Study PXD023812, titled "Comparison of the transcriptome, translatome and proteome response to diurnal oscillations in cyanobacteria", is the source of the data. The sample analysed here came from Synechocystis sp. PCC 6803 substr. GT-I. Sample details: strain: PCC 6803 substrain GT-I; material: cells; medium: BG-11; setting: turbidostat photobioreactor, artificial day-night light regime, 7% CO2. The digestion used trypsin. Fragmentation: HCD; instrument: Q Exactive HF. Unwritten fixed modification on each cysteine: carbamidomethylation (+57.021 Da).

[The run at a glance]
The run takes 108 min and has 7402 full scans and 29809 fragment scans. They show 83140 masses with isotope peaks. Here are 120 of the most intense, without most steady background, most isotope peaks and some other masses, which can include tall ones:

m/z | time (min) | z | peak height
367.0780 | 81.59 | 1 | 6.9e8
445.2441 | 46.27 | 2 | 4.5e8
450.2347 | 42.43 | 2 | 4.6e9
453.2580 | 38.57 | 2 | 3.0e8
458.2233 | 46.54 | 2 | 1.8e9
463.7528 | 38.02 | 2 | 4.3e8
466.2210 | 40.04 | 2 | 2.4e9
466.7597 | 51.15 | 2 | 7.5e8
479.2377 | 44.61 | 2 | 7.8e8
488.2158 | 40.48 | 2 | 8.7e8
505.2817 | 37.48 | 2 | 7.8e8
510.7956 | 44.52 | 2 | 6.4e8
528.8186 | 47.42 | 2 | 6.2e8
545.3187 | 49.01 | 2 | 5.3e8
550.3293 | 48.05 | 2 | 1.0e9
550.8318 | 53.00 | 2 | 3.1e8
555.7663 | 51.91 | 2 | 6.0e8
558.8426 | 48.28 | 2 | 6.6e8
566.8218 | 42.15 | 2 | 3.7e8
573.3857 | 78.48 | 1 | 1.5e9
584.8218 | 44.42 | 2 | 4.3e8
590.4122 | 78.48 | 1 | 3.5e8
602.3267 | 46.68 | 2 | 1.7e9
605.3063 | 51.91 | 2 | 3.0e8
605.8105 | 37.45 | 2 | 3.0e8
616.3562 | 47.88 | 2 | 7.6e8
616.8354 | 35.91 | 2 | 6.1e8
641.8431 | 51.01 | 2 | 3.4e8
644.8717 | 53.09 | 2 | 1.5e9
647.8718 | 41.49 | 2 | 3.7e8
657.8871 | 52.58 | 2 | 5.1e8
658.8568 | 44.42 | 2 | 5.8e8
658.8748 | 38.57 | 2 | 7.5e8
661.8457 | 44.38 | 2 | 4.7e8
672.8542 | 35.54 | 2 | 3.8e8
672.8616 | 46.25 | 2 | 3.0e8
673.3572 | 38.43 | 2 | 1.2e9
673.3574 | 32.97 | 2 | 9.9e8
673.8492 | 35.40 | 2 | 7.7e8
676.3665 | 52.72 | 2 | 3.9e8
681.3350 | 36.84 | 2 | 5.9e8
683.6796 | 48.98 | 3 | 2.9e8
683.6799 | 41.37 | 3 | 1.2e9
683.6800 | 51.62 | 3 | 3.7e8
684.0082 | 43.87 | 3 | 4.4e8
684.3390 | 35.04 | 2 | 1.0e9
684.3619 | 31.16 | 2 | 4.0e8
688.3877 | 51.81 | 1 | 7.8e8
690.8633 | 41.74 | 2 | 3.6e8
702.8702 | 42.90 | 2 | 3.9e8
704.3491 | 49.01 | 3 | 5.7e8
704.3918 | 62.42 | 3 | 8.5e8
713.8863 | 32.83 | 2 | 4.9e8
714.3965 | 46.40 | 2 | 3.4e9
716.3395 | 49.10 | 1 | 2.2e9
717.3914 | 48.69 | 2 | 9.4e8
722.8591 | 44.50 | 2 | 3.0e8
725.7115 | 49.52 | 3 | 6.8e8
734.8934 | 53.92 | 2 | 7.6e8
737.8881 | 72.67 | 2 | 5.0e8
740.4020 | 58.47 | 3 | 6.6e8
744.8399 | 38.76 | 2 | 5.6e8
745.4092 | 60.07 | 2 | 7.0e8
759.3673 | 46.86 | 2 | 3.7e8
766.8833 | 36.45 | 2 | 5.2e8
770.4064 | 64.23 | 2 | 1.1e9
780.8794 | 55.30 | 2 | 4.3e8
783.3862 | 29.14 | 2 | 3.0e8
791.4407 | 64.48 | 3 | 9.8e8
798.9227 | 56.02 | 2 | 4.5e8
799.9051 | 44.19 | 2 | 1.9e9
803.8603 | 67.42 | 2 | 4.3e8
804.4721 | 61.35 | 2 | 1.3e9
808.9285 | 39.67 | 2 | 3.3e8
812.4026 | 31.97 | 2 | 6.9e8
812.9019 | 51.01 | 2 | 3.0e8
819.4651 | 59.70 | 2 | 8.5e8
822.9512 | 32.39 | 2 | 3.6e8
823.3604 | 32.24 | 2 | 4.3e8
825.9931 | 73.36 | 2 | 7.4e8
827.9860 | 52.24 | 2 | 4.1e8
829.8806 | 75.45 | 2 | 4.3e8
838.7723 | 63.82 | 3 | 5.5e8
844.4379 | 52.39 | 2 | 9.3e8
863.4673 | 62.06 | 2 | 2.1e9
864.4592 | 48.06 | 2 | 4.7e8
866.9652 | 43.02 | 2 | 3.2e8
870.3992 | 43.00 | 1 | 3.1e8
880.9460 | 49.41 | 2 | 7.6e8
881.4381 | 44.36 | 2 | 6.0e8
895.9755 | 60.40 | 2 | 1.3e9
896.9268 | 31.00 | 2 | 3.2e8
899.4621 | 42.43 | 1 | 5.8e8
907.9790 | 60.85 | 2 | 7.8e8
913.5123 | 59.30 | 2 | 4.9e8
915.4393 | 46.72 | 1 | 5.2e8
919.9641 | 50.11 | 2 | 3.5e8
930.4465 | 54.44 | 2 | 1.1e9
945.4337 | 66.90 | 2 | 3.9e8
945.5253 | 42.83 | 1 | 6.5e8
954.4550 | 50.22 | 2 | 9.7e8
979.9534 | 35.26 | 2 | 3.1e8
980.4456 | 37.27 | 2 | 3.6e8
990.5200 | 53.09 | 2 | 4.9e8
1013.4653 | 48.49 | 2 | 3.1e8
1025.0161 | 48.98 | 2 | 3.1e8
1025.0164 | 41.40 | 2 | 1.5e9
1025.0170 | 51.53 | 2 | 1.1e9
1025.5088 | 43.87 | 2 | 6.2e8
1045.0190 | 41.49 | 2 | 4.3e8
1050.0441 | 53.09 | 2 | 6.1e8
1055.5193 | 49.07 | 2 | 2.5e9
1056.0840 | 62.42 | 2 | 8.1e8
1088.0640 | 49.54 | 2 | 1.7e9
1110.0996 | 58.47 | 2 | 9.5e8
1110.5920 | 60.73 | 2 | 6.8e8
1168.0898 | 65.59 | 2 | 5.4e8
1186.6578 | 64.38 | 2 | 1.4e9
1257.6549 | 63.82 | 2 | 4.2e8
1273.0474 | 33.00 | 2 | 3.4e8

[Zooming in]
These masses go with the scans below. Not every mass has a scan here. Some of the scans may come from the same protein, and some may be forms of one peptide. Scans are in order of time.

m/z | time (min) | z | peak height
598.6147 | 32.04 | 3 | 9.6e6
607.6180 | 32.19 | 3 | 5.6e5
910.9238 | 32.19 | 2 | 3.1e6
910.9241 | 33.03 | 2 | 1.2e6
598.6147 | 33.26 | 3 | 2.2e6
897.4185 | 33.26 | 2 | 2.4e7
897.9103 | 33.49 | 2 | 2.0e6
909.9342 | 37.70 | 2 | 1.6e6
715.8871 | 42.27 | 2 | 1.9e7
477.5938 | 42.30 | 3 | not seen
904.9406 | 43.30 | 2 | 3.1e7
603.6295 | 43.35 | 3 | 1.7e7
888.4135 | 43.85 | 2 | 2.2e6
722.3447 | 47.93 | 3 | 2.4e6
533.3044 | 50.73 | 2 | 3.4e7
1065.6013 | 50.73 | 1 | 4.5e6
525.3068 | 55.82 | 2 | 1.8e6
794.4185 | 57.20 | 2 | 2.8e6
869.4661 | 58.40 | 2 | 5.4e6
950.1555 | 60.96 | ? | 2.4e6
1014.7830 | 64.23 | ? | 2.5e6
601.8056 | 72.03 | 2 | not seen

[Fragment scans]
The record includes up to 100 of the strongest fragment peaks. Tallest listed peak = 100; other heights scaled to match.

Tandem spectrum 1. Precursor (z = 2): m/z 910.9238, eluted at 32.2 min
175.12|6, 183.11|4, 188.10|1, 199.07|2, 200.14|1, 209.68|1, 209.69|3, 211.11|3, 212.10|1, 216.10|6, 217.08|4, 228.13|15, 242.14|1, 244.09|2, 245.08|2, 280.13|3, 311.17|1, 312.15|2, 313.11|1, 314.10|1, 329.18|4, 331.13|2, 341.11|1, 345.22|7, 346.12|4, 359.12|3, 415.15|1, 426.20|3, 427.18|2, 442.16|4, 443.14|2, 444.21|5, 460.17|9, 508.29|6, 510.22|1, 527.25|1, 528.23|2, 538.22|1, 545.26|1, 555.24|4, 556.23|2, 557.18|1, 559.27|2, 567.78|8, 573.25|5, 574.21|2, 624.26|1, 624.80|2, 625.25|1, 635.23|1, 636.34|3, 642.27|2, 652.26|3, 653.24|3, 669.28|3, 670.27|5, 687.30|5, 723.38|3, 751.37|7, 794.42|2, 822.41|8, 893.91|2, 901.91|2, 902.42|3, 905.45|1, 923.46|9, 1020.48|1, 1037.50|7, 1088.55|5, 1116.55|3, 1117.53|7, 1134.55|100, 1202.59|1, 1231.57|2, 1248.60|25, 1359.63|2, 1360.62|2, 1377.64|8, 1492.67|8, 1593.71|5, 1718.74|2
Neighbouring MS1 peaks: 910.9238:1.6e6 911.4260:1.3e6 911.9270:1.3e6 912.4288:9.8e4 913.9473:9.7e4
Possible peptides: {"LNTDENPNTAS(+27.99)QYGIR": "85%", "LNTDENPNT(+27.99)ASQYGIR": "5%"}
The peaks do not settle the modification site.
Protein: Thioredoxin (trxA, P52231)
Peak identities for the first candidate: [(175.12, "y1 +R"), (345.22, "y3 +GI"), (508.29, "y4 +Y"), (636.34, "y5 +Q"), (751.37, "y6 +S(+27.99)"), (822.41, "y7 +A"), (923.46, "y8 +T"), (1037.50, "y9 +N"), (1134.55, "y10 +P"), (567.78, "y10^2+"), (1248.60, "y11 +N"), (624.80, "y11^2+"), (1377.64, "y12 +E"), (1492.67, "y13 +D"), (1593.71, "y14 +T"), (228.13, "b2 +LN"), (329.18, "b3 +T"), (444.21, "b4 +D"), (573.25, "b5 +E"), (687.30, "b6 +N"), (905.45, "y8-H2O"), (1020.48, "y9-NH3"), (1116.55, "y10-H2O"), (1117.53, "y10-NH3"), (559.27, "y10-NH3^2+"), (1231.57, "y11-NH3"), (1359.63, "y12-H2O"), (1360.62, "y12-NH3"), (211.11, "b2-NH3"), (311.17, "b3-H2O"), (312.15, "b3-NH3"), (426.20, "b4-H2O"), (427.18, "b4-NH3"), (555.24, "b5-H2O"), (556.23, "b5-NH3"), (669.28, "b6-H2O"), (670.27, "b6-NH3"), (200.14, "a2"), (545.26, "a5"), (901.91, "prec-H2O^2+"), (902.42, "prec-NH3^2+"), (188.10, "int NT-CO"), (199.07, "int TD-H2O"), (212.10, "int NP"), (216.10, "int NT"), (217.08, "int TD"), (244.09, "int EN"), (245.08, "int DE"), (313.11, "int NTD-H2O"), (331.13, "int NTD"), (341.11, "int DEN-H2O"), (346.12, "int TDE"), (359.12, "int DEN"), (460.17, "int NTDE")]

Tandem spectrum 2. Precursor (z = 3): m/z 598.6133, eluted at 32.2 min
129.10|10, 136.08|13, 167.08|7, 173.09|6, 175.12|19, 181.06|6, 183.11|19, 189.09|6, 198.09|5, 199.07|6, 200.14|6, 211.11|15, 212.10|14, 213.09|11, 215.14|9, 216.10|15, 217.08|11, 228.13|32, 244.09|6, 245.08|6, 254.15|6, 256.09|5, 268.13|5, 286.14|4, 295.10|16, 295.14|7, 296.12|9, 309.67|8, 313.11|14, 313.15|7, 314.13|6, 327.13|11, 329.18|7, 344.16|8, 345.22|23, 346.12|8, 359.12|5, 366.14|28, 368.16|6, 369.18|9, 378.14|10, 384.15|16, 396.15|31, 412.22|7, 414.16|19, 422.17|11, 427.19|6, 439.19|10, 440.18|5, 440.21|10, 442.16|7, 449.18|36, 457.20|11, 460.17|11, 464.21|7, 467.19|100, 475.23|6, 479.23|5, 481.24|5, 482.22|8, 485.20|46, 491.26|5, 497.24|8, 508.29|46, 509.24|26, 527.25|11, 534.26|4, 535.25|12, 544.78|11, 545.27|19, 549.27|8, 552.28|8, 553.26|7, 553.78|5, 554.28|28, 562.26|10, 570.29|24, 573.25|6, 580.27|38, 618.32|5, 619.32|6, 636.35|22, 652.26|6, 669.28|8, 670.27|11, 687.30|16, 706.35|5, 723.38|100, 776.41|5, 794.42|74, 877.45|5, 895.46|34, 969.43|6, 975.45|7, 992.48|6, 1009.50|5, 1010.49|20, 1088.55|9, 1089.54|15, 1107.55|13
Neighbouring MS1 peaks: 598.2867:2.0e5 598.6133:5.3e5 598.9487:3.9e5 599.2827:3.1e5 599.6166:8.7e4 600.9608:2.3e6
Possible peptides: {"LNTDENPN(+0.98)TASQYGIR": "40%"}
Protein: Thioredoxin (trxA, P52231), if the peptide is right
Peak identities: [(175.12, "y1 +R"), (345.22, "y3 +GI"), (508.29, "y4 +Y"), (636.35, "y5 +Q"), (723.38, "y6 +S"), (794.42, "y7 +A"), (895.46, "y8 +T"), (1010.49, "y9 +N(+0.98)"), (1107.55, "y10 +P"), (554.28, "y10^2+"), (228.13, "b2 +LN"), (329.18, "b3 +T"), (573.25, "b5 +DE"), (687.30, "b6 +N"), (491.26, "y4-NH3"), (619.32, "y5-NH3"), (706.35, "y6-NH3"), (776.41, "y7-H2O"), (877.45, "y8-H2O"), (992.48, "y9-H2O"), (497.24, "y9-NH3^2+"), (1089.54, "y10-H2O"), (545.27, "y10-H2O^2+"), (211.11, "b2-NH3"), (427.19, "b4-NH3"), (669.28, "b6-H2O"), (670.27, "b6-NH3"), (200.14, "a2"), (296.12, "int PN(+0.98)T-H2O"), (314.13, "int PN(+0.98)T"), (327.13, "int NPN(+0.98)"), (346.12, "int TDE"), (359.12, "int DEN"), (460.17, "int NTDE"), (136.08, "immonium Y")]

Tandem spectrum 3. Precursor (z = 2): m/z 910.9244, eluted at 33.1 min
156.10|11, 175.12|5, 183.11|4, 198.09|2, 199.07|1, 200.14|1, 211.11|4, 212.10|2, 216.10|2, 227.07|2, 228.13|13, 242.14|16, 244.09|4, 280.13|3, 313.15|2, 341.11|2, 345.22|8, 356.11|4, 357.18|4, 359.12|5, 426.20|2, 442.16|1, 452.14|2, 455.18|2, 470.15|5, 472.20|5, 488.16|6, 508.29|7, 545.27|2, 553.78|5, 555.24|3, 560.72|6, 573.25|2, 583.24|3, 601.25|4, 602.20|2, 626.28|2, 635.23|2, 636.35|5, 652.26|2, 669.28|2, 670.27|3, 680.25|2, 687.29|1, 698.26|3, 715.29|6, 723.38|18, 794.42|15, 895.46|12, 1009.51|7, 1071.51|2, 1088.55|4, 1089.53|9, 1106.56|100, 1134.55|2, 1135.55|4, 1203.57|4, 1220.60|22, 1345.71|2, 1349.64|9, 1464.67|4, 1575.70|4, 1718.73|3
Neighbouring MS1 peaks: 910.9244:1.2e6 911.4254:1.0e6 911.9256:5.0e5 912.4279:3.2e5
The same precursor as scan 1. A modification may sit on another residue here, which would move the fragments between the two sites. Shared peaks include that scan's b2, y1, y3, y4 and y5.
Possible peptides: {"LNT(+27.99)DENPNTASQYGIR": "90%"}
Protein: Thioredoxin (trxA, P52231)
Peak identities: [(175.12, "y1 +R"), (345.22, "y3 +GI"), (508.29, "y4 +Y"), (636.35, "y5 +Q"), (723.38, "y6 +S"), (794.42, "y7 +A"), (895.46, "y8 +T"), (1009.51, "y9 +N"), (1106.56, "y10 +P"), (553.78, "y10^2+"), (1220.60, "y11 +N"), (1349.64, "y12 +E"), (1464.67, "y13 +D"), (228.13, "b2 +LN"), (357.18, "b3 +T(+27.99)"), (472.20, "b4 +D"), (601.25, "b5 +E"), (715.29, "b6 +N"), (1088.55, "y10-H2O"), (1089.53, "y10-NH3"), (545.27, "y10-NH3^2+"), (1203.57, "y11-NH3"), (1575.70, "y14-H2O"), (211.11, "b2-NH3"), (455.18, "b4-NH3"), (583.24, "b5-H2O"), (698.26, "b6-NH3"), (200.14, "a2"), (573.25, "a5"), (687.29, "a6"), (198.09, "int NT-H2O"), (212.10, "int NP"), (216.10, "int NT"), (244.09, "int NT(+27.99)"), (313.15, "int PNT"), (341.11, "int NT(+27.99)D-H2O"), (359.12, "int NT(+27.99)D"), (488.16, "int NT(+27.99)DE")]

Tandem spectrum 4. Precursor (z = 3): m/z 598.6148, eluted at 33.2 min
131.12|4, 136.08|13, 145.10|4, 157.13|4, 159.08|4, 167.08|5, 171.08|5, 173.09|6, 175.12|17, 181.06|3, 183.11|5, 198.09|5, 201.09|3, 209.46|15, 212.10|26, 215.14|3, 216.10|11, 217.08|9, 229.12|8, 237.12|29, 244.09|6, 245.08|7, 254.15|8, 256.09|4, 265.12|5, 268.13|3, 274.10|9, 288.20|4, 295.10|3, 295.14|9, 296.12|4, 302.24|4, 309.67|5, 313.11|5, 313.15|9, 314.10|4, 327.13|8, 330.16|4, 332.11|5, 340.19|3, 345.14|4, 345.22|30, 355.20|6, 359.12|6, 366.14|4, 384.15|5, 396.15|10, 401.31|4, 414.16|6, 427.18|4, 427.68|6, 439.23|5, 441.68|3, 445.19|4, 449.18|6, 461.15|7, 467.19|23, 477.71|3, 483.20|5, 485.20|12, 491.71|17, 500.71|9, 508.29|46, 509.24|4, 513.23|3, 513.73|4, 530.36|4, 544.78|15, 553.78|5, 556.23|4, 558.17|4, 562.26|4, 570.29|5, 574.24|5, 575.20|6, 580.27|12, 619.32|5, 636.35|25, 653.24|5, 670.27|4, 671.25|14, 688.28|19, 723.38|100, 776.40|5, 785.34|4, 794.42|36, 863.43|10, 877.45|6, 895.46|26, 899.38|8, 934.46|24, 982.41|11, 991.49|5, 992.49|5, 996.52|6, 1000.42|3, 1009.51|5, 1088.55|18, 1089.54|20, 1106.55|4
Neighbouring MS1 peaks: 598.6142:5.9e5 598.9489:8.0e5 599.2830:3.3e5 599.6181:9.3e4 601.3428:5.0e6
Against scan 1, this peptide measures about 27.01 Da lighter. Recurring here: that scan's y1, y3, y4 and y5.
Possible peptides: {"LN(+0.98)TDENPNTASQYGIR": "98%"}
Protein: Thioredoxin (trxA, P52231)
Peak identities: [(175.12, "y1 +R"), (288.20, "y2 +I"), (345.22, "y3 +G"), (508.29, "y4 +Y"), (636.35, "y5 +Q"), (723.38, "y6 +S"), (794.42, "y7 +A"), (895.46, "y8 +T"), (1009.51, "y9 +N"), (1106.55, "y10 +P"), (553.78, "y10^2+"), (229.12, "b2 +LN(+0.98)"), (330.16, "b3 +T"), (445.19, "b4 +D"), (574.24, "b5 +E"), (688.28, "b6 +N"), (785.34, "b7 +P"), (899.38, "b8 +N"), (1000.42, "b9 +T"), (619.32, "y5-NH3"), (776.40, "y7-H2O"), (877.45, "y8-H2O"), (439.23, "y8-H2O^2+"), (991.49, "y9-H2O"), (992.49, "y9-NH3"), (1088.55, "y10-H2O"), (1089.54, "y10-NH3"), (544.78, "y10-H2O^2+"), (427.18, "b4-H2O"), (556.23, "b5-H2O"), (670.27, "b6-H2O"), (671.25, "b6-NH3"), (982.41, "b9-H2O"), (145.10, "int TA-CO"), (159.08, "int AS"), (173.09, "int TA"), (198.09, "int NT-H2O"), (212.10, "int NP"), (216.10, "int NT"), (217.08, "int N(+0.98)T"), (244.09, "int EN"), (245.08, "int DE"), (295.14, "int PNT-H2O"), (313.15, "int PNT"), (314.10, "int N(+0.98)TD-H2O"), (332.11, "int N(+0.98)TD"), (359.12, "int DEN"), (461.15, "int N(+0.98)TDE"), (136.08, "immonium Y")]

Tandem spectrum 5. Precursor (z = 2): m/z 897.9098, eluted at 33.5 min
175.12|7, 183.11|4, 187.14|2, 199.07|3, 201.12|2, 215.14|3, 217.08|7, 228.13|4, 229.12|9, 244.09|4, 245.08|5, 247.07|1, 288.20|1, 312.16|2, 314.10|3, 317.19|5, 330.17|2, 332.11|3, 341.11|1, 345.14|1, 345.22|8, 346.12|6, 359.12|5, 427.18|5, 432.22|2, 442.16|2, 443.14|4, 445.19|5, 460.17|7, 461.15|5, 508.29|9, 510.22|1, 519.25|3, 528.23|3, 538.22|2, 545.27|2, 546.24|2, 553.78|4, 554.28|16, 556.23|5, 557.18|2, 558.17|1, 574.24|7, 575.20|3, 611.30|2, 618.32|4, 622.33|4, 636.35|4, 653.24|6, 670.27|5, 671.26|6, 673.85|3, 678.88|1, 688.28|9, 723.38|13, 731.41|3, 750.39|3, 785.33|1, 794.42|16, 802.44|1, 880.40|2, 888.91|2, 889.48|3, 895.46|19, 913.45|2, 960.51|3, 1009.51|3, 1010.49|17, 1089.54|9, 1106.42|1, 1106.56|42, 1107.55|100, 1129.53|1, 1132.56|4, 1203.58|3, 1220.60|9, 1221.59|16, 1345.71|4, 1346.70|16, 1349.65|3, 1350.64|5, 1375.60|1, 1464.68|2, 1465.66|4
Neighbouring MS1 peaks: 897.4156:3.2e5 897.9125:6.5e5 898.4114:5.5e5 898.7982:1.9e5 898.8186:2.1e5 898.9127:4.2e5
Relative to scan 4, this peptide measures about 0.98 Da heavier. Recurring here: scan 4's y1, y2, y3, y4, y5, y6, y7 and y8. Shifted by that mass, divided by the ion's charge: that scan's y9 to 1010.49, y10 to 1107.55, y10^2+ to 554.28.
Possible peptides: {"LN(+0.98)TDENPN(+0.98)TASQYGIR": "95%"}
Protein: Thioredoxin (trxA, P52231)
Peak identities: [(175.12, "y1 +R"), (288.20, "y2 +I"), (345.22, "y3 +G"), (508.29, "y4 +Y"), (636.35, "y5 +Q"), (723.38, "y6 +S"), (794.42, "y7 +A"), (895.46, "y8 +T"), (1010.49, "y9 +N(+0.98)"), (1107.55, "y10 +P"), (554.28, "y10^2+"), (1221.59, "y11 +N"), (611.30, "y11^2+"), (1350.64, "y12 +E"), (1465.66, "y13 +D"), (229.12, "b2 +LN(+0.98)"), (330.17, "b3 +T"), (445.19, "b4 +D"), (574.24, "b5 +E"), (688.28, "b6 +N"), (785.33, "b7 +P"), (1089.54, "y10-H2O"), (545.27, "y10-H2O^2+"), (1203.58, "y11-H2O"), (312.16, "b3-H2O"), (427.18, "b4-H2O"), (556.23, "b5-H2O"), (670.27, "b6-H2O"), (671.26, "b6-NH3"), (201.12, "a2"), (546.24, "a5"), (888.91, "prec-H2O^2+"), (199.07, "int N(+0.98)T-H2O"), (217.08, "int N(+0.98)T"), (244.09, "int EN"), (245.08, "int DE"), (314.10, "int N(+0.98)TD-H2O"), (332.11, "int N(+0.98)TD"), (341.11, "int DEN-H2O"), (346.12, "int TDE"), (359.12, "int DEN"), (460.17, "int TDEN"), (461.15, "int N(+0.98)TDE")]

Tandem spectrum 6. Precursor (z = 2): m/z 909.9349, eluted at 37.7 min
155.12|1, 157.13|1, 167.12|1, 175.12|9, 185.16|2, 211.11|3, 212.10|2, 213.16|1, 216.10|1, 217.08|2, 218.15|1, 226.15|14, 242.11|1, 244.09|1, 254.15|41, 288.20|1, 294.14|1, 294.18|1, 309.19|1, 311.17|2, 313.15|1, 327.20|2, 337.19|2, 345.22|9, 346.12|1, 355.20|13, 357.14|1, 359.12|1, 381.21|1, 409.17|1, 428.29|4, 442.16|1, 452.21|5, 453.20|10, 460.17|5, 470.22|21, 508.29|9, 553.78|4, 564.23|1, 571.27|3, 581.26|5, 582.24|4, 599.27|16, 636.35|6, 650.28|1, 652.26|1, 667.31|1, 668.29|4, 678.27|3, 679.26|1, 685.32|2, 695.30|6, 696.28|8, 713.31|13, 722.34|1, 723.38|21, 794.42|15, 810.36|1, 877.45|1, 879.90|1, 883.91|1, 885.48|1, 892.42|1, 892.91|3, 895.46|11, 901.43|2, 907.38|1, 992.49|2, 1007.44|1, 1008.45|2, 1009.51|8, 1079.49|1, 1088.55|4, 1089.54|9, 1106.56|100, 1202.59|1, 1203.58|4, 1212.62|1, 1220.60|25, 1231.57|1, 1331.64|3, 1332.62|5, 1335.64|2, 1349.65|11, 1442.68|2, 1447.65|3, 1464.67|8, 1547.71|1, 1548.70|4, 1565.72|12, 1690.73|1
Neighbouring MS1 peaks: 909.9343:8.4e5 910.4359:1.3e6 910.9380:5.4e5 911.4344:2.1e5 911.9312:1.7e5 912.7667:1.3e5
Relative to scan 1, the neutral mass is about 1.98 Da lighter. The peaks in common include scan 1's y1, y3, y4 and y5.
Possible peptides: {"(+26.02)-LNTDENPNTASQYGIR": "55%"}
Protein: Thioredoxin (trxA, P52231), if the peptide is right
Peak identities: [(175.12, "y1 +R"), (288.20, "y2 +I"), (345.22, "y3 +G"), (508.29, "y4 +Y"), (636.35, "y5 +Q"), (723.38, "y6 +S"), (794.42, "y7 +A"), (895.46, "y8 +T"), (1009.51, "y9 +N"), (1106.56, "y10 +P"), (553.78, "y10^2+"), (1220.60, "y11 +N"), (1349.65, "y12 +E"), (1464.67, "y13 +D"), (1565.72, "y14 +T"), (254.15, "b2 +(+26.02)-LN"), (355.20, "b3 +T"), (470.22, "b4 +D"), (599.27, "b5 +E"), (713.31, "b6 +N"), (810.36, "b7 +P"), (877.45, "y8-H2O"), (992.49, "y9-NH3"), (1088.55, "y10-H2O"), (1089.54, "y10-NH3"), (1202.59, "y11-H2O"), (1203.58, "y11-NH3"), (1331.64, "y12-H2O"), (1332.62, "y12-NH3"), (1447.65, "y13-NH3"), (1547.71, "y14-H2O"), (1548.70, "y14-NH3"), (337.19, "b3-H2O"), (452.21, "b4-H2O"), (453.20, "b4-NH3"), (581.26, "b5-H2O"), (582.24, "b5-NH3"), (695.30, "b6-H2O"), (696.28, "b6-NH3"), (907.38, "b8-NH3"), (1007.44, "b9-H2O"), (226.15, "a2"), (327.20, "a3"), (571.27, "a5"), (685.32, "a6"), (901.43, "prec-NH3^2+"), (212.10, "int NP"), (216.10, "int NT"), (217.08, "int TD"), (244.09, "int EN"), (313.15, "int PNT"), (346.12, "int TDE"), (359.12, "int DEN"), (460.17, "int NTDE"), (1008.45, "b9-H2O M+1")]

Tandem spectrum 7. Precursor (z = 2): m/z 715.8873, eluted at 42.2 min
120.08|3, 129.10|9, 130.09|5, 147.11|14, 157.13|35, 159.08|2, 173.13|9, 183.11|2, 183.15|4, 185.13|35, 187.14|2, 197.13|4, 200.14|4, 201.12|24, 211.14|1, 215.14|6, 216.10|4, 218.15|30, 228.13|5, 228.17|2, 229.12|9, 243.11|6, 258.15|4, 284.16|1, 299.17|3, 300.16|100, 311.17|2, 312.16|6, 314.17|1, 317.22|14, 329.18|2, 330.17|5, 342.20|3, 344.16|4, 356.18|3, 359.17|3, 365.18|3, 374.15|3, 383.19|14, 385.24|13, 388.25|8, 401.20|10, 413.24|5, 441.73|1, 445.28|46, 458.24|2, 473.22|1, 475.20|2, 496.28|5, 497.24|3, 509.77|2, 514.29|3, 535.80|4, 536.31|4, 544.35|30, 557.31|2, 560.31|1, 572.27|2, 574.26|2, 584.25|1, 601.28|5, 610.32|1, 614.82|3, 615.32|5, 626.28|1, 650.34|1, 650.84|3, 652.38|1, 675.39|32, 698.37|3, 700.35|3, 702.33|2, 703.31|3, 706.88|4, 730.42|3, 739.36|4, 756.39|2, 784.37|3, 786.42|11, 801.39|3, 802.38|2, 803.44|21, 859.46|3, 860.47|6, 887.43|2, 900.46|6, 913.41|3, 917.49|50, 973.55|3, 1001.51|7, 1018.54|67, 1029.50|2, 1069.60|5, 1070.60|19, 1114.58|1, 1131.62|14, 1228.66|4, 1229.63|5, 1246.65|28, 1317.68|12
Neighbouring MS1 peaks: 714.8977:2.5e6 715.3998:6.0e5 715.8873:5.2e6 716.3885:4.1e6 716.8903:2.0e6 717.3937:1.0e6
Possible peptides: {"IADLTNQMVGAVAK": "99%"}
Protein: Glutamate--ammonia ligase (glnN, P77970)
Peak identities: [(147.11, "y1 +K"), (218.15, "y2 +A"), (317.22, "y3 +V"), (388.25, "y4 +A"), (445.28, "y5 +G"), (544.35, "y6 +V"), (675.39, "y7 +M"), (803.44, "y8 +Q"), (917.49, "y9 +N"), (1018.54, "y10 +T"), (509.77, "y10^2+"), (1131.62, "y11 +L"), (1246.65, "y12 +D"), (1317.68, "y13 +A"), (185.13, "b2 +IA"), (300.16, "b3 +D"), (413.24, "b4 +L"), (514.29, "b5 +T"), (756.39, "b7 +NQ"), (887.43, "b8 +M"), (129.10, "y1-H2O"), (130.09, "y1-NH3"), (200.14, "y2-H2O"), (201.12, "y2-NH3"), (786.42, "y8-NH3"), (900.46, "y9-NH3"), (1001.51, "y10-NH3"), (557.31, "y11-H2O^2+"), (614.82, "y12-H2O^2+"), (615.32, "y12-NH3^2+"), (650.34, "y13-H2O^2+"), (650.84, "y13-NH3^2+"), (496.28, "b5-H2O"), (610.32, "b6-H2O"), (739.36, "b7-NH3"), (157.13, "a2"), (385.24, "a4"), (706.88, "prec-H2O^2+"), (187.14, "int LT-CO"), (197.13, "int LT-H2O"), (215.14, "int LT"), (216.10, "int TN"), (228.13, "int VGA"), (229.12, "int DL"), (243.11, "int NQ"), (299.17, "int GAVA"), (311.17, "int LTN-H2O"), (312.16, "int DLT-H2O"), (329.18, "int LTN"), (330.17, "int DLT"), (344.16, "int TNQ"), (359.17, "int QMV"), (374.15, "int NQM"), (401.20, "int ADLT"), (473.22, "int NQMV"), (475.20, "int TNQM")]
Likely also present: SLGTPIEAVAQSVR, 2+, precursor 714.40. Ions: b3 258.15, y5 560.31, b7 698.37, y7 730.42, y8 859.46, y10 1069.60

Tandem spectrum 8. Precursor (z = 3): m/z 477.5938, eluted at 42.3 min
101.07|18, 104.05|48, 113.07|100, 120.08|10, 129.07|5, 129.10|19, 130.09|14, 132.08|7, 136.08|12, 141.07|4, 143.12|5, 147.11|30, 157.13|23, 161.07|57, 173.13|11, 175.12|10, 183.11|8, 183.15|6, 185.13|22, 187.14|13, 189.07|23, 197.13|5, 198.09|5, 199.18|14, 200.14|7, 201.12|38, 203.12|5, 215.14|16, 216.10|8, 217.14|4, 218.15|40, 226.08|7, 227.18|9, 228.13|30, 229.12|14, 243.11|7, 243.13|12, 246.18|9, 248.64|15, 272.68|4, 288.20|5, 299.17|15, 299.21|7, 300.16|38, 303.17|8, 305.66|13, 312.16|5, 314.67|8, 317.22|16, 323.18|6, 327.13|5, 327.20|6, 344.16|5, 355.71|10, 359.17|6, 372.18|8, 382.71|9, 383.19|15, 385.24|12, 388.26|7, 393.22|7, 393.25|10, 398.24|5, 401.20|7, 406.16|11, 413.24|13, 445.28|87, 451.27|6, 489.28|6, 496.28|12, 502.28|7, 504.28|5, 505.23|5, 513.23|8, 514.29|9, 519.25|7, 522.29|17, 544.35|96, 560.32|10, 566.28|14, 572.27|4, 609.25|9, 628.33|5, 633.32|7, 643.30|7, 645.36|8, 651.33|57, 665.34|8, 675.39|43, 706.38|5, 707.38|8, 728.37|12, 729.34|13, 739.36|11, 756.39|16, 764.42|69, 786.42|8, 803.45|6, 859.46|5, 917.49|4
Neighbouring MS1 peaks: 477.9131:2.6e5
The same neutral mass as scan 7, at another charge and at about the same time. Recurring here: that scan's y2, y3, y4, y5, y6, y7, y8 and y9.
Possible peptides: {"IADLTNQMVGAVAK": "99%"}
Protein: Glutamate--ammonia ligase (glnN, P77970)
Peak identities: [(147.11, "y1 +K"), (218.15, "y2 +A"), (317.22, "y3 +V"), (388.26, "y4 +A"), (445.28, "y5 +G"), (544.35, "y6 +V"), (272.68, "y6^2+"), (675.39, "y7 +M"), (803.45, "y8 +Q"), (917.49, "y9 +N"), (185.13, "b2 +IA"), (300.16, "b3 +D"), (413.24, "b4 +L"), (514.29, "b5 +T"), (628.33, "b6 +N"), (756.39, "b7 +Q"), (129.10, "y1-H2O"), (130.09, "y1-NH3"), (200.14, "y2-H2O"), (201.12, "y2-NH3"), (299.21, "y3-H2O"), (786.42, "y8-NH3"), (496.28, "b5-H2O"), (739.36, "b7-NH3"), (157.13, "a2"), (385.24, "a4"), (228.13, "int VGA"), (299.17, "int GAVA"), (327.20, "int VGAV"), (344.16, "int TNQ"), (359.17, "int QMV"), (401.20, "int ADLT"), (101.07, "immonium Q"), (104.05, "immonium M")]

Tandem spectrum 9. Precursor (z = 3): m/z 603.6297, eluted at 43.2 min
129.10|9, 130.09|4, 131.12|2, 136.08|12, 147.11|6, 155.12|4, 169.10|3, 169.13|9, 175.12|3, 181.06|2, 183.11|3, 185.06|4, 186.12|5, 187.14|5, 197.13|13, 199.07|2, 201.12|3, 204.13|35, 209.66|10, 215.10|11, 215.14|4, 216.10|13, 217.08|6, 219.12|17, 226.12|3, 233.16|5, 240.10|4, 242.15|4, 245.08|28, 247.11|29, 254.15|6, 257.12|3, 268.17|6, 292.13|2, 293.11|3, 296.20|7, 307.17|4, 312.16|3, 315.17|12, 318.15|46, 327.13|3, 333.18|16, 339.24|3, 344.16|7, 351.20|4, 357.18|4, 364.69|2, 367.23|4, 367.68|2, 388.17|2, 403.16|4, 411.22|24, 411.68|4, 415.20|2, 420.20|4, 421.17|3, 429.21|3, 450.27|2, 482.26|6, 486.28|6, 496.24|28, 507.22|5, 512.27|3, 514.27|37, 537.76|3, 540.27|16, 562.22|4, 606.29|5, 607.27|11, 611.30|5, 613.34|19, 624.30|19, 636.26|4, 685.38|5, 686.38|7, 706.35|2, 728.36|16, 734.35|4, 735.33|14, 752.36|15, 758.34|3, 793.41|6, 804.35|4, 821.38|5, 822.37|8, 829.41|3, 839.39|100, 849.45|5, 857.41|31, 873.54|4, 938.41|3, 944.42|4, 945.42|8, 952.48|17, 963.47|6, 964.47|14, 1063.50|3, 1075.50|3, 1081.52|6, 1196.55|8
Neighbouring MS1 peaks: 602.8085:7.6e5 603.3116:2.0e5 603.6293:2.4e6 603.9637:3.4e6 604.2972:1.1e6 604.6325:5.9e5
Possible peptides: {"M(+15.99)VAPVVDEISQQYEGK": "99%"}
Protein: Thioredoxin (trxA, P52231)
Peak identities: [(147.11, "y1 +K"), (204.13, "y2 +G"), (333.18, "y3 +E"), (496.24, "y4 +Y"), (624.30, "y5 +Q"), (752.36, "y6 +Q"), (839.39, "y7 +S"), (420.20, "y7^2+"), (952.48, "y8 +I"), (1081.52, "y9 +E"), (1196.55, "y10 +D"), (247.11, "b2 +M(+15.99)V"), (318.15, "b3 +A"), (415.20, "b4 +P"), (514.27, "b5 +V"), (613.34, "b6 +V"), (728.36, "b7 +D"), (857.41, "b8 +E"), (129.10, "y1-H2O"), (130.09, "y1-NH3"), (186.12, "y2-H2O"), (315.17, "y3-H2O"), (606.29, "y5-H2O"), (607.27, "y5-NH3"), (734.35, "y6-H2O"), (735.33, "y6-NH3"), (367.68, "y6-H2O^2+"), (821.38, "y7-H2O"), (822.37, "y7-NH3"), (411.68, "y7-NH3^2+"), (1063.50, "y9-H2O"), (183.11, "b2-CH4SO"), (254.15, "b3-CH4SO"), (351.20, "b4-CH4SO"), (450.27, "b5-CH4SO"), (793.41, "b8-CH4SO"), (219.12, "a2"), (486.28, "a5"), (829.41, "a8"), (169.10, "int AP"), (169.13, "int PV-CO"), (197.13, "int PV"), (201.12, "int IS"), (215.10, "int VD"), (216.10, "int SQ"), (217.08, "int DE-CO"), (245.08, "int DE"), (257.12, "int QQ"), (268.17, "int VAP"), (292.13, "int QY"), (293.11, "int YE"), (296.20, "int PVV"), (344.16, "int SQQ"), (367.23, "int VAPV"), (403.16, "int QYE-H2O"), (411.22, "int PVVD"), (421.17, "int QYE"), (507.22, "int SQQY"), (540.27, "int PVVDE"), (136.08, "immonium Y")]

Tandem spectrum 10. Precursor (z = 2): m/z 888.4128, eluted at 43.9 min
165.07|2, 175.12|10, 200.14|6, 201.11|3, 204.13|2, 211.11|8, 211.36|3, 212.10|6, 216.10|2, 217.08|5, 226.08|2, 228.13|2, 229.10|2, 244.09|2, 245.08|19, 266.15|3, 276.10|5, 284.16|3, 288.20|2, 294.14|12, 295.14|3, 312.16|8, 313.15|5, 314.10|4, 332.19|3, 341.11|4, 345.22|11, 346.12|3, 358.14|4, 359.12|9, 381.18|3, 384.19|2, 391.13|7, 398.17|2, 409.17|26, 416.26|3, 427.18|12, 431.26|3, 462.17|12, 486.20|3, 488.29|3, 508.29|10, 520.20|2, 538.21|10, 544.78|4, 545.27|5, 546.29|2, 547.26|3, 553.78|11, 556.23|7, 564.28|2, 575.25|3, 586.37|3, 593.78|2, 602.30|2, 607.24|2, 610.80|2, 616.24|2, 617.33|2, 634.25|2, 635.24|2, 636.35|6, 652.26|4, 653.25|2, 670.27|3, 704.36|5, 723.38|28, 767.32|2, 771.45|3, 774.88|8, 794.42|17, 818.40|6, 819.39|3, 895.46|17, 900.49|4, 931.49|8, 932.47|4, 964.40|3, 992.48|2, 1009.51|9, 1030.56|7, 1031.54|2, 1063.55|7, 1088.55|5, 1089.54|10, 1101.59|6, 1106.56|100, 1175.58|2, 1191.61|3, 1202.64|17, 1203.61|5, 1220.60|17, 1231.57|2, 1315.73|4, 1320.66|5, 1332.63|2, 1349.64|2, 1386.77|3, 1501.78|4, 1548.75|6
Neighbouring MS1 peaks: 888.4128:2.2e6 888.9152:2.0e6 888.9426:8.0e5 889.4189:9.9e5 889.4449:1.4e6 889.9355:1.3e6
Relative to scan 4, the neutral mass is about 18.01 Da lighter. Recurring here: that scan's y4, y5, y6, y7, y8, y9, y10 and y10^2+. Moved by the same mass: that scan's b2 to 211.11, b3 to 312.16, b4 to 427.18, b5 to 556.23, b6 to 670.27.
Possible peptides: {"LN(-17.03)TDENPNTASQYGIR": "70%"}
Protein: Thioredoxin (trxA, P52231), if the peptide is right
Peak identities: [(175.12, "y1 +R"), (288.20, "y2 +I"), (345.22, "y3 +G"), (508.29, "y4 +Y"), (636.35, "y5 +Q"), (723.38, "y6 +S"), (794.42, "y7 +A"), (895.46, "y8 +T"), (1009.51, "y9 +N"), (1106.56, "y10 +P"), (553.78, "y10^2+"), (1220.60, "y11 +N"), (610.80, "y11^2+"), (1349.64, "y12 +E"), (211.11, "b2 +LN(-17.03)"), (312.16, "b3 +T"), (427.18, "b4 +D"), (556.23, "b5 +E"), (670.27, "b6 +N"), (767.32, "b7 +P"), (992.48, "y9-NH3"), (1088.55, "y10-H2O"), (1089.54, "y10-NH3"), (544.78, "y10-H2O^2+"), (545.27, "y10-NH3^2+"), (602.30, "y11-NH3^2+"), (1332.63, "y12-NH3"), (294.14, "b3-H2O"), (409.17, "b4-H2O"), (538.21, "b5-H2O"), (652.26, "b6-H2O"), (653.25, "b6-NH3"), (964.40, "b9-H2O"), (284.16, "a3"), (212.10, "int NP"), (216.10, "int NT"), (217.08, "int TD"), (226.08, "int EN-H2O"), (244.09, "int EN"), (245.08, "int DE"), (295.14, "int PNT-H2O"), (313.15, "int PNT"), (314.10, "int N(-17.03)TD"), (341.11, "int DEN-H2O"), (346.12, "int TDE"), (359.12, "int DEN"), (384.19, "int PNTA")]

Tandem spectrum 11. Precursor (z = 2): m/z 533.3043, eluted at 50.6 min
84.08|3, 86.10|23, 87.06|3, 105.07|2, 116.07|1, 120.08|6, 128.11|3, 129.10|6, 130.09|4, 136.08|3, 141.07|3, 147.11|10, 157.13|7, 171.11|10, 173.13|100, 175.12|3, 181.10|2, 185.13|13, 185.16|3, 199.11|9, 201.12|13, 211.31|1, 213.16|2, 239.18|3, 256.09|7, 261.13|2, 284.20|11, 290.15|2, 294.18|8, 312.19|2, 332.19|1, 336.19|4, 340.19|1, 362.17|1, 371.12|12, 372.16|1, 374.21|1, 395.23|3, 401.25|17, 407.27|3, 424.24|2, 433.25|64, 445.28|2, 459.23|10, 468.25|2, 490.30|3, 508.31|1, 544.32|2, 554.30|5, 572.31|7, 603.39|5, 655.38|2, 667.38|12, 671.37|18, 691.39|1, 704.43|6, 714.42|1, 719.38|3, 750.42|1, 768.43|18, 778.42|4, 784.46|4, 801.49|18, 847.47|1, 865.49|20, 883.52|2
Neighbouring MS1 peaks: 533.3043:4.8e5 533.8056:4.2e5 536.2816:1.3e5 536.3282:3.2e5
Possible peptides: {"SIPTLM(+15.99)IFK": "99%"}
Protein: Thioredoxin (trxA, P52231)
Peak identities: [(147.11, "y1 +K"), (294.18, "y2 +F"), (407.27, "y3 +I"), (554.30, "y4 +M(+15.99)"), (667.38, "y5 +L"), (768.43, "y6 +T"), (865.49, "y7 +P"), (433.25, "y7^2+"), (201.12, "b2 +SI"), (129.10, "y1-H2O"), (130.09, "y1-NH3"), (490.30, "y4-CH4SO"), (603.39, "y5-CH4SO"), (704.43, "y6-CH4SO"), (750.42, "y6-H2O"), (801.49, "y7-CH4SO"), (847.47, "y7-H2O"), (401.25, "y7-CH4SO^2+"), (424.24, "y7-H2O^2+"), (173.13, "a2"), (171.11, "int PT-CO"), (181.10, "int PT-H2O"), (199.11, "int PT"), (261.13, "int LM(+15.99)"), (312.19, "int IPT"), (362.17, "int TLM(+15.99)"), (374.21, "int LM(+15.99)I"), (459.23, "int PTLM(+15.99)"), (572.31, "int PTLM(+15.99)I"), (719.38, "int PTLM(+15.99)IF"), (84.08, "immonium K-NH3"), (86.10, "immonium L/I"), (120.08, "immonium F")]

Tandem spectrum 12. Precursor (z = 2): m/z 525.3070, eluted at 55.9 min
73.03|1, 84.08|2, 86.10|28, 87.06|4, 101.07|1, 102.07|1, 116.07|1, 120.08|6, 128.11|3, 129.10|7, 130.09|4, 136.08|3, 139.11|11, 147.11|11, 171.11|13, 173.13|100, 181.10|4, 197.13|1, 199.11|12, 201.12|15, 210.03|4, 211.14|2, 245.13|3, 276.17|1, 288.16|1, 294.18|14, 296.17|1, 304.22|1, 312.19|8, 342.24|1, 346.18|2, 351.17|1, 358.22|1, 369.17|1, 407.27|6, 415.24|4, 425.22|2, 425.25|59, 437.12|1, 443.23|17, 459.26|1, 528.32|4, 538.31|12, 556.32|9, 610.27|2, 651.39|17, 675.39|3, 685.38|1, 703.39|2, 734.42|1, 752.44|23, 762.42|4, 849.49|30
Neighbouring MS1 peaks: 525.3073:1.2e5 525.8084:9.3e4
Relative to scan 11, the neutral mass is about 15.99 Da lighter. The peaks in common include that scan's b2, y1, y2 and y3. Moved by the same mass, divided by the ion's charge: scan 11's y4 to 538.31, y5 to 651.39, y6 to 752.44, y7 to 849.49, y7^2+ to 425.25.
Possible peptides: {"SIPTLMIFK": "99%"}
Protein: Thioredoxin (trxA, P52231)
Peak identities: [(147.11, "y1 +K"), (294.18, "y2 +F"), (407.27, "y3 +I"), (538.31, "y4 +M"), (651.39, "y5 +L"), (752.44, "y6 +T"), (849.49, "y7 +P"), (425.25, "y7^2+"), (201.12, "b2 +SI"), (129.10, "y1-H2O"), (130.09, "y1-NH3"), (276.17, "y2-H2O"), (734.42, "y6-H2O"), (173.13, "a2"), (171.11, "int PT-CO"), (181.10, "int PT-H2O"), (199.11, "int PT"), (211.14, "int IP"), (245.13, "int LM"), (312.19, "int IPT"), (346.18, "int TLM"), (358.22, "int LMI"), (443.23, "int PTLM"), (459.26, "int TLMI"), (556.32, "int PTLMI"), (703.39, "int PTLMIF"), (84.08, "immonium K-NH3"), (86.10, "immonium L/I"), (120.08, "immonium F")]

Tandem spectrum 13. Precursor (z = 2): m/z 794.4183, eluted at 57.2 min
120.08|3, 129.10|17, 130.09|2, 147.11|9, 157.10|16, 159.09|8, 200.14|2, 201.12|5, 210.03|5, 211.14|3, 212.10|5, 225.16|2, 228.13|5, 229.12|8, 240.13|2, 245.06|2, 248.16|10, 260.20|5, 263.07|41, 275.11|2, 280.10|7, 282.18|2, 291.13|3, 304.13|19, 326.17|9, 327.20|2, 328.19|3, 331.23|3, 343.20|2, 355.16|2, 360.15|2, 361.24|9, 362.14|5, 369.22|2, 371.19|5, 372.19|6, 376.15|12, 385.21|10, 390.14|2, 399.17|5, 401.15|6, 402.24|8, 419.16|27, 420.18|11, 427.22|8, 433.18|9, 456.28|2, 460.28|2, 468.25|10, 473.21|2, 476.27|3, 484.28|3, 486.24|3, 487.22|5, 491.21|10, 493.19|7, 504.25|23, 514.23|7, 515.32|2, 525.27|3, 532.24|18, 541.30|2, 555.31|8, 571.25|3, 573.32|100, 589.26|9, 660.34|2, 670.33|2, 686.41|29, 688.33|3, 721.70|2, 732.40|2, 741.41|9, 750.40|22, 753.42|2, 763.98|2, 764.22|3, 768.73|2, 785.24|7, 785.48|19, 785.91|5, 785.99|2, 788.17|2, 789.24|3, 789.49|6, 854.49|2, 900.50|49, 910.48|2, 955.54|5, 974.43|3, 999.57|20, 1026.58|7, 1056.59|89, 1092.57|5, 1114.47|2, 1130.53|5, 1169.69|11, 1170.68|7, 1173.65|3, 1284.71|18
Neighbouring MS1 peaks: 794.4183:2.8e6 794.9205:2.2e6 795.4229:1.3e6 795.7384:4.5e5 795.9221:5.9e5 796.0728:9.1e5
Possible peptides: {"GVM(+15.99)DLGVDVLPDLTK": "99%"}
Protein: Glutamate--ammonia ligase (glnN, P77970)
Peak identities: [(147.11, "y1 +K"), (248.16, "y2 +T"), (361.24, "y3 +L"), (476.27, "y4 +D"), (573.32, "y5 +P"), (686.41, "y6 +L"), (785.48, "y7 +V"), (900.50, "y8 +D"), (999.57, "y9 +V"), (1056.59, "y10 +G"), (1284.71, "y12 +DL"), (157.10, "b2 +GV"), (304.13, "b3 +M(+15.99)"), (419.16, "b4 +D"), (532.24, "b5 +L"), (589.26, "b6 +G"), (688.33, "b7 +V"), (130.09, "y1-NH3"), (555.31, "y5-H2O"), (240.13, "b3-CH4SO"), (355.16, "b4-CH4SO"), (401.15, "b4-H2O"), (468.25, "b5-CH4SO"), (514.23, "b5-H2O"), (525.27, "b6-CH4SO"), (571.25, "b6-H2O"), (670.33, "b7-H2O"), (129.10, "a2"), (504.25, "a5"), (660.34, "a7"), (201.12, "int DL-CO"), (211.14, "int LP"), (229.12, "int DL"), (263.07, "int M(+15.99)D"), (326.17, "int LPD"), (328.19, "int DVL"), (362.14, "int VM(+15.99)D"), (371.19, "int GVDV"), (376.15, "int M(+15.99)DL"), (385.21, "int DLGV"), (427.22, "int PDLT"), (433.18, "int M(+15.99)DLG")]
Likely also present: QTWFATLPELPSAK, 2+, precursor 794.92. Ions: y4 402.24, y5 515.32, y7 741.41, y8 854.49, y9 955.54, y10 1026.58, y11 1173.65

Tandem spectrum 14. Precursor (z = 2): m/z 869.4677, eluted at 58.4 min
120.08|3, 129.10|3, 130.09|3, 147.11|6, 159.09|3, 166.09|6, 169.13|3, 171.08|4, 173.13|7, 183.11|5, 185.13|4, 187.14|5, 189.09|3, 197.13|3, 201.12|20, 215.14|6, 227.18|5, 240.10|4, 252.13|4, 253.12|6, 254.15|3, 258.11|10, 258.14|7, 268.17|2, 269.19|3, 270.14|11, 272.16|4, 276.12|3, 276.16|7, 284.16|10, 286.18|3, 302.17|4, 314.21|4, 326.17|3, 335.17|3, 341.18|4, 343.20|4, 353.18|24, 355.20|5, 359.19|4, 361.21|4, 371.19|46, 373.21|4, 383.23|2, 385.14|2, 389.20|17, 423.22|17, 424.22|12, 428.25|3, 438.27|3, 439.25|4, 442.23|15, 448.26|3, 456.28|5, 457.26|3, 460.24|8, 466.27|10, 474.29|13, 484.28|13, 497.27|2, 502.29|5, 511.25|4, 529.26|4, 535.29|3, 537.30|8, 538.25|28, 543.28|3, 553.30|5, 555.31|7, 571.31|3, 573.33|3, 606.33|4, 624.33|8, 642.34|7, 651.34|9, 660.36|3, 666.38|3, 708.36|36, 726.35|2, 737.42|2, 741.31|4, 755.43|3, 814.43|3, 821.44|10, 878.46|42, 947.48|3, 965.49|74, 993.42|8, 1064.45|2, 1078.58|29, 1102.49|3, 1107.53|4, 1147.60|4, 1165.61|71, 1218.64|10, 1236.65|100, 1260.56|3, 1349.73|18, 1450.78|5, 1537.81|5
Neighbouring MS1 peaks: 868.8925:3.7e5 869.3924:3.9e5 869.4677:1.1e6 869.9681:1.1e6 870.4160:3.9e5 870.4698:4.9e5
Possible peptides: {"LSSTIASLSGLGIDFEK": "99%"}
Protein: Glutamate--ammonia ligase (glnN, P77970)
Peak identities: [(147.11, "y1 +K"), (276.16, "y2 +E"), (423.22, "y3 +F"), (538.25, "y4 +D"), (651.34, "y5 +I"), (708.36, "y6 +G"), (821.44, "y7 +L"), (878.46, "y8 +G"), (965.49, "y9 +S"), (1078.58, "y10 +L"), (1165.61, "y11 +S"), (1236.65, "y12 +A"), (1349.73, "y13 +I"), (1450.78, "y14 +T"), (1537.81, "y15 +S"), (201.12, "b2 +LS"), (389.20, "b4 +ST"), (502.29, "b5 +I"), (573.33, "b6 +A"), (660.36, "b7 +S"), (129.10, "y1-H2O"), (130.09, "y1-NH3"), (258.14, "y2-H2O"), (947.48, "y9-H2O"), (1147.60, "y11-H2O"), (1218.64, "y12-H2O"), (183.11, "b2-H2O"), (270.14, "b3-H2O"), (371.19, "b4-H2O"), (484.28, "b5-H2O"), (555.31, "b6-H2O"), (642.34, "b7-H2O"), (755.43, "b8-H2O"), (173.13, "a2"), (361.21, "a4"), (474.29, "a5"), (171.08, "int ST-H2O"), (185.13, "int IA"), (187.14, "int TI-CO"), (189.09, "int ST"), (197.13, "int TI-H2O"), (215.14, "int TI"), (254.15, "int IAS-H2O"), (258.11, "int SST-H2O"), (268.17, "int TIA-H2O"), (272.16, "int IAS"), (276.12, "int SST"), (284.16, "int STI-H2O"), (286.18, "int TIA"), (302.17, "int STI"), (359.19, "int ASLS"), (373.21, "int STIA"), (120.08, "immonium F")]

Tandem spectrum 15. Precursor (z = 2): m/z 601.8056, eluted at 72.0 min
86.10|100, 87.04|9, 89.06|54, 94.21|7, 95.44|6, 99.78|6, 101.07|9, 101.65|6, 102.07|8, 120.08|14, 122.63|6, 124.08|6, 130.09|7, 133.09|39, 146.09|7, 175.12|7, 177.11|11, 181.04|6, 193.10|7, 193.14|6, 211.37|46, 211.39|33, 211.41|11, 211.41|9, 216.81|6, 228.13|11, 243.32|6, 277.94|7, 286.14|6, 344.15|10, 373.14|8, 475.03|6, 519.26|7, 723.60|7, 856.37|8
Possible peptides: not identified

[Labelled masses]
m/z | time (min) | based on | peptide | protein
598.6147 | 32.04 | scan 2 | LNTDENPN(+0.98)TASQYGIR (only a guess) | trxA, if the peptide is right
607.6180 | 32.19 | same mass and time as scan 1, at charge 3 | LNTDENPNTAS(+27.99)QYGIR (site uncertain) | trxA
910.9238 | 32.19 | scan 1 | LNTDENPNTAS(+27.99)QYGIR (site uncertain) | trxA
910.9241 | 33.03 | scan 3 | LNT(+27.99)DENPNTASQYGIR | trxA
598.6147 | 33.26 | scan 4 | LN(+0.98)TDENPNTASQYGIR | trxA
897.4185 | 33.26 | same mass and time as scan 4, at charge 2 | LN(+0.98)TDENPNTASQYGIR | trxA
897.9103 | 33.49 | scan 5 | LN(+0.98)TDENPN(+0.98)TASQYGIR | trxA
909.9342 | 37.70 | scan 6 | (+26.02)-LNTDENPNTASQYGIR (uncertain) | trxA, if the peptide is right
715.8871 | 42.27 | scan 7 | IADLTNQMVGAVAK | glnN
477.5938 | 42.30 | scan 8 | IADLTNQMVGAVAK | glnN
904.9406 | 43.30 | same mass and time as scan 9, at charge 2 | M(+15.99)VAPVVDEISQQYEGK | trxA
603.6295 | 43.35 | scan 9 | M(+15.99)VAPVVDEISQQYEGK | trxA
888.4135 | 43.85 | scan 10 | LN(-17.03)TDENPNTASQYGIR (uncertain) | trxA, if the peptide is right
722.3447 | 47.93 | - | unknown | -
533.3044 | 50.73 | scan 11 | SIPTLM(+15.99)IFK | trxA
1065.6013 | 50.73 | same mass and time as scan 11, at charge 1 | SIPTLM(+15.99)IFK | trxA
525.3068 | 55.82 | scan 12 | SIPTLMIFK | trxA
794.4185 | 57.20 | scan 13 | GVM(+15.99)DLGVDVLPDLTK | glnN
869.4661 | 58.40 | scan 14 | LSSTIASLSGLGIDFEK | glnN
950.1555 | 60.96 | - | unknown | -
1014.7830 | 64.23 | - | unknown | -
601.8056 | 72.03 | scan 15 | unknown | -

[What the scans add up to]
- Scans 1, 3, 4, 5, 9, 11 and 12: 3 peptides of Thioredoxin (trxA, P52231). These scans cover residues 37-52 and 58-82 of its 107 residues. Scans 2, 6 and 10 may belong here too.
- Scans 7, 8, 13 and 14: 3 peptides of Glutamate--ammonia ligase (glnN, P77970). These scans cover residues 442-456, 630-646 and 652-665 of its 724 residues.